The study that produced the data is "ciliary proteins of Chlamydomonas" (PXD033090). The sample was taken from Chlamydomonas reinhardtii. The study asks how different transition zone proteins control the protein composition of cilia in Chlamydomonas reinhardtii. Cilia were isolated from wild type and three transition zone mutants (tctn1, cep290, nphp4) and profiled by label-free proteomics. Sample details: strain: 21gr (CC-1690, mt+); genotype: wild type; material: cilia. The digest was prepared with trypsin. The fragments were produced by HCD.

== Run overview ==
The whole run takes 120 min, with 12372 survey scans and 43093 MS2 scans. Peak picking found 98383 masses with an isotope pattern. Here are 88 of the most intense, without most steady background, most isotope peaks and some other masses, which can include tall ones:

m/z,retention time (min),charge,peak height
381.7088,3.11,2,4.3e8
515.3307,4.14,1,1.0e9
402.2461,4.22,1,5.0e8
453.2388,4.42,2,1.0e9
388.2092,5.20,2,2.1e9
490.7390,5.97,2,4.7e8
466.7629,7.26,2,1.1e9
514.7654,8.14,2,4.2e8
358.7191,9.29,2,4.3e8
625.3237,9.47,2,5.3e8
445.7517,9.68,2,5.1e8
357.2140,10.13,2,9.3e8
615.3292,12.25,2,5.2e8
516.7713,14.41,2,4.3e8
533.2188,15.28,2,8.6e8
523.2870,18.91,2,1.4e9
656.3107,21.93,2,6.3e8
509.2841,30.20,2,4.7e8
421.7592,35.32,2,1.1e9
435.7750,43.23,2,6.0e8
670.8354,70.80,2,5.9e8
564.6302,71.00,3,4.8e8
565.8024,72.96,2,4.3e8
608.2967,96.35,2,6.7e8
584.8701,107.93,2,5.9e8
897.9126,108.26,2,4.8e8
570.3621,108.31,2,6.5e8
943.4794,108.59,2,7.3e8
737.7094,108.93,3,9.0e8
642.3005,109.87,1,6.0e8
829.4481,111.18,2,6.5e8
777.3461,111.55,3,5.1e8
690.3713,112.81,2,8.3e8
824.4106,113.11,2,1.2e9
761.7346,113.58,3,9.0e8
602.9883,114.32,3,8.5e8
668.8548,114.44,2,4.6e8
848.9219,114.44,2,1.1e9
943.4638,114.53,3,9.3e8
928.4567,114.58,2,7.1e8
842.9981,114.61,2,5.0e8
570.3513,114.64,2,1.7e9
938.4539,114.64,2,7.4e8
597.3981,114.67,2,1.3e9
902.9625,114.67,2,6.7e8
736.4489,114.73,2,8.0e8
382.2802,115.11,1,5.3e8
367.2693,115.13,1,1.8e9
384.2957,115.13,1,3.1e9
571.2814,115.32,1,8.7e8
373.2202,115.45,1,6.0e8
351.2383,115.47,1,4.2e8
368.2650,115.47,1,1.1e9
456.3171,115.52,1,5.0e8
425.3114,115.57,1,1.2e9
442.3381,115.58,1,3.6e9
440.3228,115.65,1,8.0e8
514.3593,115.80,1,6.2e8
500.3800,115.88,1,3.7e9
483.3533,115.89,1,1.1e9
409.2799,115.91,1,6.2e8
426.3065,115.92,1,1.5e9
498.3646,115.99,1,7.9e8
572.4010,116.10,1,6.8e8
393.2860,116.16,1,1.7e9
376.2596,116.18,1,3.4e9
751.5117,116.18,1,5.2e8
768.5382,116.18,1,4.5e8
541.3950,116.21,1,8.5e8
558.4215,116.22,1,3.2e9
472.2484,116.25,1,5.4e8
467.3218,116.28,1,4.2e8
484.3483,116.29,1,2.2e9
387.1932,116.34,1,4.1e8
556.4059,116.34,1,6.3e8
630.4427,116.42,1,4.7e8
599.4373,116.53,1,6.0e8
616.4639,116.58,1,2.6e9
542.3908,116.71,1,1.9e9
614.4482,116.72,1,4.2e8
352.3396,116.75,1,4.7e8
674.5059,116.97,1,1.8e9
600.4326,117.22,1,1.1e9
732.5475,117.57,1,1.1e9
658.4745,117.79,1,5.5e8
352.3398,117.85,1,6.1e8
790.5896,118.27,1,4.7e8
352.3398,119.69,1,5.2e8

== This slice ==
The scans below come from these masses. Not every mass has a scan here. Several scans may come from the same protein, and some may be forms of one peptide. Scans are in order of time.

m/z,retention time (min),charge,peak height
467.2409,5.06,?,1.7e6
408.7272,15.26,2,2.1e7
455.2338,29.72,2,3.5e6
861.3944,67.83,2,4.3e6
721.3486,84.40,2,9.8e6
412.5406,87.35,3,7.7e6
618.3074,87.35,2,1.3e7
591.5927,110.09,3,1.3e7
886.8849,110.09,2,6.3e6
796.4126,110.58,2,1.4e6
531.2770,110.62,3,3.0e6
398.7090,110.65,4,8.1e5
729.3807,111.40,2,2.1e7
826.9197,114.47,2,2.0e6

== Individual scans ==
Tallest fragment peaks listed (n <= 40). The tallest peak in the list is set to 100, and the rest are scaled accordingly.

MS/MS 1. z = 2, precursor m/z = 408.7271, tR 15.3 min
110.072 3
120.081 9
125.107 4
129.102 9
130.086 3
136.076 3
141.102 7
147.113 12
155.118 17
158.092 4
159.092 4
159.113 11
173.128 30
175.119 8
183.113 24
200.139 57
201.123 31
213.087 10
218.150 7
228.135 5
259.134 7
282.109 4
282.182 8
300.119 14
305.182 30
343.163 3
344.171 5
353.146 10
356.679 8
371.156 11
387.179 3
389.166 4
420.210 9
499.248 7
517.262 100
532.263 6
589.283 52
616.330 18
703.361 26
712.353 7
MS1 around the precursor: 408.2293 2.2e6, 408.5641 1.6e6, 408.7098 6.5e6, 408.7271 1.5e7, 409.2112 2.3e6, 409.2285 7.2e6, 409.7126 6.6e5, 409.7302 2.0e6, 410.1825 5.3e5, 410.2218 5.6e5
Best hit: LSVPDSAK (confident, 99%)
Source protein: Dynein beta chain, flagellar outer arm (ODA4, Q39565)
Peak assignments: 129.102 (y1-H2O+) | 130.086 (y1-NH3+) | 147.113 (y1+) | 173.128 (a2+) | 183.113 (b2-H2O+) | 200.139 (y2-H2O+) | 201.123 (b2+) | 213.087 (internal-PD) | 218.150 (y2+) | 259.134 (y5++) | 282.109 (internal-PDS-H2O) | 282.182 (b3-H2O+) | 300.119 (internal-PDS) | 305.182 (y3+) | 371.156 (internal-PDSA) | 420.210 (y4+) | 499.248 (y5-H2O+) | 517.262 (y5+) | 616.330 (y6+) | 703.361 (y7+)

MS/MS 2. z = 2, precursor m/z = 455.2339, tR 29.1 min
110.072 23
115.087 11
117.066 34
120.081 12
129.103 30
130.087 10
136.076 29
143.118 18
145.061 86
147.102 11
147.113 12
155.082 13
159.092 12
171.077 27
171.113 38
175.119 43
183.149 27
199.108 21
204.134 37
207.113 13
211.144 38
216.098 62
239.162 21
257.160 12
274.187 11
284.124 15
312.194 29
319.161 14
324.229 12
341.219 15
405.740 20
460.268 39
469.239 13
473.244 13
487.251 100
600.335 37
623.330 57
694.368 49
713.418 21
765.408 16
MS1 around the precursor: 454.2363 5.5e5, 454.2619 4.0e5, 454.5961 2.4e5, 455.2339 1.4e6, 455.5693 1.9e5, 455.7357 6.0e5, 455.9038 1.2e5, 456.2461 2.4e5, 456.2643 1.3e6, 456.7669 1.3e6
Best hit: SGAAYWVR (confident, 99%)
Source protein: Dynein beta chain, flagellar outer arm (ODA4, Q39565)
Peak assignments: 117.066 (a2+) | 136.076 (immonium Y) | 145.061 (b2+) | 159.092 (immonium W) | 175.119 (y1+) | 216.098 (b3+) | 257.160 (y2-NH3+) | 274.187 (y2+) | 460.268 (y3+) | 623.330 (y4+) | 694.368 (y5+) | 765.408 (y6+)

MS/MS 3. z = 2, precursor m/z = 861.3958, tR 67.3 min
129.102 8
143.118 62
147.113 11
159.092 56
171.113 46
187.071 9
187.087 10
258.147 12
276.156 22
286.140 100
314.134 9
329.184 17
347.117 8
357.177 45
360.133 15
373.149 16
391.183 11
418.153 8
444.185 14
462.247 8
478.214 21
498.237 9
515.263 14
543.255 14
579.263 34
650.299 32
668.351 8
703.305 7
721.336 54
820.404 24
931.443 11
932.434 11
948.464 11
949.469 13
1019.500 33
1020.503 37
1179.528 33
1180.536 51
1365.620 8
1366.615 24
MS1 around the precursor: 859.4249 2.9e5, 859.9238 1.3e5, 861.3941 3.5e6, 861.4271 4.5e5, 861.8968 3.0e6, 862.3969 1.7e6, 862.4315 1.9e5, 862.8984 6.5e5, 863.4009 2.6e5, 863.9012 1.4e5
Best hit: AVDAWC(cam)AQVAATSDEK (confident, 99%)
Source protein: Dynein beta chain, flagellar outer arm (ODA4, Q39565)
Peak assignments: 129.102 (y1-H2O+) | 143.118 (a2+) | 147.113 (y1+) | 159.092 (immonium W) | 171.113 (b2+) | 187.071 (internal-DA) | 258.147 (a3+) | 276.156 (y2+) | 286.140 (b3+) | 329.184 (a4+) | 347.117 (internal-WC(cam)) | 357.177 (b4+) | 360.133 (internal-C(cam)AQ) | 373.149 (internal-DAW) | 391.183 (y3+) | 418.153 (internal-AWC(cam)) | 478.214 (y4+) | 515.263 (a5+) | 543.255 (b5+) | 579.263 (y5+) | 650.299 (y6+) | 721.336 (y7+) | 820.404 (y8+) | 931.443 (y9-NH3+) | 948.464 (y9+) | 949.469 (y9+ isotope) | 1019.500 (y10+) | 1020.503 (y10+ isotope) | 1179.528 (y11+) | 1365.620 (y12+)

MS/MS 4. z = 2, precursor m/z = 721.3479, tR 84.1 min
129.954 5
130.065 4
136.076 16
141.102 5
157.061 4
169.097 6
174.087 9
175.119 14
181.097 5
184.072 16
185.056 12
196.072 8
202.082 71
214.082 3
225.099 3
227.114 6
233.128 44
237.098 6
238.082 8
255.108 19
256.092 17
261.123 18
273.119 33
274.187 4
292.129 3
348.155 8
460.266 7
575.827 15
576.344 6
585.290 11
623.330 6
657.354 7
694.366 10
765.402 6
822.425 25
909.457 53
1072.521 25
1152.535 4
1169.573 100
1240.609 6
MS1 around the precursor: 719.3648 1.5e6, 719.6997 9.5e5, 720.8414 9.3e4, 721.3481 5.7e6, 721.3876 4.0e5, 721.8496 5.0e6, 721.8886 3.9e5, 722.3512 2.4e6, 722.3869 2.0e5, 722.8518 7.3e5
Against scan 2, the neutral mass is about 532.23 Da heavier. The peaks in common include scan 2's y1+, y2+, y3+, y4+, y5+ and y6+.
Best hit: NSAPYSGAAYWVR (confident, 99%)
Source protein: Dynein beta chain, flagellar outer arm (ODA4, Q39565)
Peak assignments: 136.076 (immonium Y) | 141.102 (internal-AP-CO) | 169.097 (internal-AP) | 174.087 (a2+) | 175.119 (y1+) | 184.072 (b2-H2O+) | 185.056 (b2-NH3+) | 202.082 (b2+) | 233.128 (internal-PY-CO) | 255.108 (b3-H2O+) | 256.092 (b3-NH3+) | 261.123 (internal-PY) | 273.119 (b3+) | 274.187 (y2+) | 348.155 (internal-PYS) | 460.266 (y3+) | 585.290 (y10++) | 623.330 (y4+) | 694.366 (y5+) | 765.402 (y6+) | 822.425 (y7+) | 909.457 (y8+) | 1072.521 (y9+) | 1169.573 (y10+) | 1240.609 (y11+)

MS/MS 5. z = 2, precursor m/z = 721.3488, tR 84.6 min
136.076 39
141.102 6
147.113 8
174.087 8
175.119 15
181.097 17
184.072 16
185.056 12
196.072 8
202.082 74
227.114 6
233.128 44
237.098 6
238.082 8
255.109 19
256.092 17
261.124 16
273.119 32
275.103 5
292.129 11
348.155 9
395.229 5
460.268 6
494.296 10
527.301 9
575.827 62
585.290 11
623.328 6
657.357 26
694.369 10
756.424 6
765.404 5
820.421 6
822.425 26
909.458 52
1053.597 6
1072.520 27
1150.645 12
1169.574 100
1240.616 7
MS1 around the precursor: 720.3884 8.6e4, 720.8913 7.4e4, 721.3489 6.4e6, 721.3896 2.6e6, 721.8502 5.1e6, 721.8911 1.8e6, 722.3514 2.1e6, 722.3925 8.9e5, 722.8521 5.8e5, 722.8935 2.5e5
The same precursor as scan 4. Recurring here: that scan's y5+, y6+, y7+, y8+, y9+, y10+, y10++ and y11+.
Best hit: NSAPYSGAAYWVR (confident, 99%)
Source protein: Dynein beta chain, flagellar outer arm (ODA4, Q39565)
Peak assignments: 136.076 (immonium Y) | 174.087 (a2+) | 175.119 (y1+) | 184.072 (b2-H2O+) | 185.056 (b2-NH3+) | 202.082 (b2+) | 233.128 (internal-PY-CO) | 255.109 (b3-H2O+) | 256.092 (b3-NH3+) | 261.124 (internal-PY) | 273.119 (b3+) | 348.155 (internal-PYS) | 460.268 (y3+) | 585.290 (y10++) | 623.328 (y4+) | 694.369 (y5+) | 765.404 (y6+) | 822.425 (y7+) | 909.458 (y8+) | 1072.520 (y9+) | 1169.574 (y10+) | 1240.616 (y11+)

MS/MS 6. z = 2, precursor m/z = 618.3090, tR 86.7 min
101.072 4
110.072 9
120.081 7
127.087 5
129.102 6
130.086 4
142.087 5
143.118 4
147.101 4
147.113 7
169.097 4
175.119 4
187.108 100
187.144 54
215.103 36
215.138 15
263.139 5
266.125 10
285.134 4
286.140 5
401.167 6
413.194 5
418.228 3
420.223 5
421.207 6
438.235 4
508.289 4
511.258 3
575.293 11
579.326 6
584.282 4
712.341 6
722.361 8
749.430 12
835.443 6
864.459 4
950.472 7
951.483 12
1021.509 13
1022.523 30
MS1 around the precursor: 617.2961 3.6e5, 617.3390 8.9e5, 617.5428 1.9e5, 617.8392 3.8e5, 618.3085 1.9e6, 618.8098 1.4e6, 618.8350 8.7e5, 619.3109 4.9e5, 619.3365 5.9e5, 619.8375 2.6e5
Best hit: DVADLFHQYK (confident, 99%)
Source protein: Dynein beta chain, flagellar outer arm (ODA4, Q39565)
Peak assignments: 101.072 (immonium Q) | 110.072 (immonium H) | 120.081 (immonium F) | 129.102 (y1-H2O+) | 130.086 (y1-NH3+) | 147.113 (y1+) | 187.108 (a2+) | 215.103 (b2+) | 266.125 (internal-HQ) | 285.134 (internal-FH) | 286.140 (b3+) | 401.167 (b4+) | 413.194 (internal-FHQ) | 418.228 (y6++) | 420.223 (y3-H2O+) | 421.207 (y3-NH3+) | 438.235 (y3+) | 511.258 (y8++) | 575.293 (y4+) | 722.361 (y5+) | 835.443 (y6+) | 950.472 (y7+) | 1021.509 (y8+)
Probably co-isolated: TIASDGIAGLYR [z=2] - 175.119 (y1+) | 215.138 (b2+) | 508.289 (y4+) | 579.326 (y5+) | 749.430 (y7+) | 864.459 (y8+) | 951.483 (y9+) | 1022.523 (y10+)

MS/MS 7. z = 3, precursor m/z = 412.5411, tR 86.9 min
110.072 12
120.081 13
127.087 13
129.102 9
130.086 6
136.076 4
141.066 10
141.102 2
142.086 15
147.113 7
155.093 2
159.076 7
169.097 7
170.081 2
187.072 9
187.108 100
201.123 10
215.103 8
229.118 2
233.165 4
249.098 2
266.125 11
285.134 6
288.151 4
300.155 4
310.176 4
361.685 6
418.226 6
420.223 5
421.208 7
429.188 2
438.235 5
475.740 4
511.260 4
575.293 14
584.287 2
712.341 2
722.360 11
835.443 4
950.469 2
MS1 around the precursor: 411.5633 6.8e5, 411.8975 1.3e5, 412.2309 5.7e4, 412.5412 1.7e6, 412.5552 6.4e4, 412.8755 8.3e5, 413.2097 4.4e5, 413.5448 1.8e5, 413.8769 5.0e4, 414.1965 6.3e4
Same neutral mass as scan 6, in a different charge state and at about the same time. The peaks in common include scan 6's y1+, y3+, y4+, y5+, y6+, y6++, y7+ and y8++.
Best hit: DVADLFHQYK (confident, 99%)
Source protein: Dynein beta chain, flagellar outer arm (ODA4, Q39565)
Peak assignments: 110.072 (immonium H) | 120.081 (immonium F) | 129.102 (y1-H2O+) | 130.086 (y1-NH3+) | 136.076 (immonium Y) | 147.113 (y1+) | 159.076 (internal-AD-CO) | 187.072 (internal-AD) | 187.108 (a2+) | 201.123 (internal-DL-CO) | 215.103 (b2+) | 229.118 (internal-DL) | 266.125 (internal-HQ) | 285.134 (internal-FH) | 288.151 (y4++) | 300.155 (internal-ADL) | 310.176 (y2+) | 361.685 (y5++) | 418.226 (y6++) | 420.223 (y3-H2O+) | 421.208 (y3-NH3+) | 429.188 (internal-HQY) | 438.235 (y3+) | 475.740 (y7++) | 511.260 (y8++) | 575.293 (y4+) | 722.360 (y5+) | 835.443 (y6+) | 950.469 (y7+)

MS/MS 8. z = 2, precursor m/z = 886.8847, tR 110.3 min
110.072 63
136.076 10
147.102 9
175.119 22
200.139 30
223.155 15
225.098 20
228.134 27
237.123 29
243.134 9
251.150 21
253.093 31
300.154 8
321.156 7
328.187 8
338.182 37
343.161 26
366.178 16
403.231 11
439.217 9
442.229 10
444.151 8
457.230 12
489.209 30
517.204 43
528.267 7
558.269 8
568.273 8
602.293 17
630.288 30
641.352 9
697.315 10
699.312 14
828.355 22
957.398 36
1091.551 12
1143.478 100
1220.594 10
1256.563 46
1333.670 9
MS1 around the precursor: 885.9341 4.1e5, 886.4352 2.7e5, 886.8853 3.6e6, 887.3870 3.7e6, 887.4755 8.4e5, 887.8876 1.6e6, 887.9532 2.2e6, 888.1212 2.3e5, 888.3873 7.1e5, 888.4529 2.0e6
Best hit: TYDHLWEEMTEYR (confident, 99%)
Source protein: Dynein beta chain, flagellar outer arm (ODA4, Q39565)
Peak assignments: 110.072 (immonium H) | 136.076 (immonium Y) | 175.119 (y1+) | 223.155 (internal-HL-CO) | 225.098 (internal-DH-CO) | 237.123 (a2+) | 251.150 (internal-HL) | 253.093 (internal-DH) | 321.156 (y2-NH3+) | 338.182 (y2+) | 366.178 (internal-DHL) | 489.209 (a4+) | 517.204 (b4+) | 568.273 (y4+) | 602.293 (a5+) | 630.288 (b5+) | 697.315 (y10++) | 699.312 (y5+) | 828.355 (y6+) | 957.398 (y7+) | 1143.478 (y8+) | 1256.563 (y9+)

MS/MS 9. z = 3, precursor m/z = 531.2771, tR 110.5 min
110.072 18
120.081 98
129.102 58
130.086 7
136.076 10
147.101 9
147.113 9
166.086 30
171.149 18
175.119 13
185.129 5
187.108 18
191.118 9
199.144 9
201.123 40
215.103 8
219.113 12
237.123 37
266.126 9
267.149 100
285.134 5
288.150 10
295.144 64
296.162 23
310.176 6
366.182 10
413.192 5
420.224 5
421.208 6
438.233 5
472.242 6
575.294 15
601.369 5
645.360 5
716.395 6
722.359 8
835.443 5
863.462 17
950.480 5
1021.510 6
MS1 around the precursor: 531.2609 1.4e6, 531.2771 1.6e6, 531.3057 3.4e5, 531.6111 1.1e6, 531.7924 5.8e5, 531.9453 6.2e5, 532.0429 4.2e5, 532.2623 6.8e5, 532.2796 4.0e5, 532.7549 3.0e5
Against scan 6, this peptide measures about 356.21 Da heavier. Shared peaks include that scan's y1+, y3+, y4+, y5+, y6+, y7+ and y8+.
Best hit: DLKDVADLFHQYK (confident, 99%)
Source protein: Dynein beta chain, flagellar outer arm (ODA4, Q39565)
Peak assignments: 110.072 (immonium H) | 120.081 (immonium F) | 129.102 (y1-H2O+) | 130.086 (y1-NH3+) | 136.076 (immonium Y) | 147.113 (y1+) | 201.123 (a2+) | 288.150 (y4++) | 310.176 (y2+) | 413.192 (internal-FHQ) | 420.224 (y3-H2O+) | 421.208 (y3-NH3+) | 438.233 (y3+) | 472.242 (b4+) | 575.294 (y4+) | 722.359 (y5+) | 835.443 (y6+) | 950.480 (y7+) | 1021.510 (y8+)

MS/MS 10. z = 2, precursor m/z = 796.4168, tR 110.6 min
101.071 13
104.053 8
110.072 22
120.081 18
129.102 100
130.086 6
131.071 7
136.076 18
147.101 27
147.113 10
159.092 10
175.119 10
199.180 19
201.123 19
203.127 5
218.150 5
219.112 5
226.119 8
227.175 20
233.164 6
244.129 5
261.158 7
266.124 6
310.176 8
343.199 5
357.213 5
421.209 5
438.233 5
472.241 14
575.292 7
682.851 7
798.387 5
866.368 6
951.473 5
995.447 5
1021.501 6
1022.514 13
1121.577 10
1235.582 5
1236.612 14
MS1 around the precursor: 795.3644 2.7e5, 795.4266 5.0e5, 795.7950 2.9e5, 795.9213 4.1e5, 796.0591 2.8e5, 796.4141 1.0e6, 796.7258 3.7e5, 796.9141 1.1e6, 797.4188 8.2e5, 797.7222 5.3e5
Same neutral mass as scan 9, at another charge and at about the same time. The peaks in common include that scan's b4+, y1+, y2+, y3+, y4+ and y8+.
Best hit: DLKDVADLFHQYK (fairly confident, 85%)
Source protein: Dynein beta chain, flagellar outer arm (ODA4, Q39565)
Peak assignments: 101.071 (immonium Q) | 110.072 (immonium H) | 120.081 (immonium F) | 129.102 (y1-H2O+) | 130.086 (y1-NH3+) | 136.076 (immonium Y) | 147.113 (y1+) | 201.123 (a2+) | 310.176 (y2+) | 343.199 (internal-KDV) | 357.213 (b3+) | 421.209 (y3-NH3+) | 438.233 (y3+) | 472.241 (b4+) | 575.292 (y4+) | 1021.501 (y8+)

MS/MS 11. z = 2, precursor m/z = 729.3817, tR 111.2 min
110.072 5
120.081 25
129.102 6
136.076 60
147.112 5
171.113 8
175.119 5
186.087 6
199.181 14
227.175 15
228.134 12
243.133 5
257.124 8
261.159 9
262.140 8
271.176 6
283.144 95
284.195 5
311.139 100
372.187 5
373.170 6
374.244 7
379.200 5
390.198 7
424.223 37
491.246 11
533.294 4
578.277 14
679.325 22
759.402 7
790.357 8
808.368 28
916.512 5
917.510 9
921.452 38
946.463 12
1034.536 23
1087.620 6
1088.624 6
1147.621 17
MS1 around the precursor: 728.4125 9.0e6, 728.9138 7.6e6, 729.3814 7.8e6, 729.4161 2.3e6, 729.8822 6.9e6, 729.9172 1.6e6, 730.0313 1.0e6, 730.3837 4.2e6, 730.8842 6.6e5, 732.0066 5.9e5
Best hit: YFLLLETSTQDK (confident, 99%)
Source protein: Dynein beta chain, flagellar outer arm (ODA4, Q39565)
Peak assignments: 120.081 (immonium F) | 129.102 (y1-H2O+) | 136.076 (immonium Y) | 147.112 (y1+) | 199.181 (internal-LL-CO) | 227.175 (internal-LL) | 243.133 (internal-LE) | 261.159 (internal-FL) | 262.140 (y2+) | 283.144 (a2+) | 311.139 (b2+) | 372.187 (y3-H2O+) | 373.170 (y3-NH3+) | 374.244 (internal-FLL) | 390.198 (y3+) | 424.223 (b3+) | 491.246 (y4+) | 578.277 (y5+) | 679.325 (y6+) | 790.357 (y7-H2O+) | 808.368 (y7+) | 921.452 (y8+) | 1034.536 (y9+) | 1147.621 (y10+)

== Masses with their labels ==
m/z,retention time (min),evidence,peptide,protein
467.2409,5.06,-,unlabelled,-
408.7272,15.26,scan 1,LSVPDSAK,ODA4
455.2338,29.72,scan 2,SGAAYWVR,ODA4
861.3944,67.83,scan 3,AVDAWC(cam)AQVAATSDEK,ODA4
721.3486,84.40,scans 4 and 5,NSAPYSGAAYWVR,ODA4
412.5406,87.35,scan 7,DVADLFHQYK,ODA4
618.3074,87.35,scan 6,DVADLFHQYK,ODA4
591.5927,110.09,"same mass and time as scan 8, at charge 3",TYDHLWEEMTEYR,ODA4
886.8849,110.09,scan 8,TYDHLWEEMTEYR,ODA4
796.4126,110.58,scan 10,DLKDVADLFHQYK,ODA4
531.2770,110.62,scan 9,DLKDVADLFHQYK,ODA4
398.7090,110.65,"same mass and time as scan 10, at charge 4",DLKDVADLFHQYK,ODA4
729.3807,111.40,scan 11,YFLLLETSTQDK,ODA4
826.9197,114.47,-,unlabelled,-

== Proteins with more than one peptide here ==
- Scans 1, 2, 3, 4, 5, 6, 7, 8, 9, 10 and 11: 8 peptides of Dynein beta chain, flagellar outer arm (ODA4, Q39565). These scans cover residues 559-571, 579-591, 623-635, 638-653, 689-700 and 724-731 of its 4568 residues.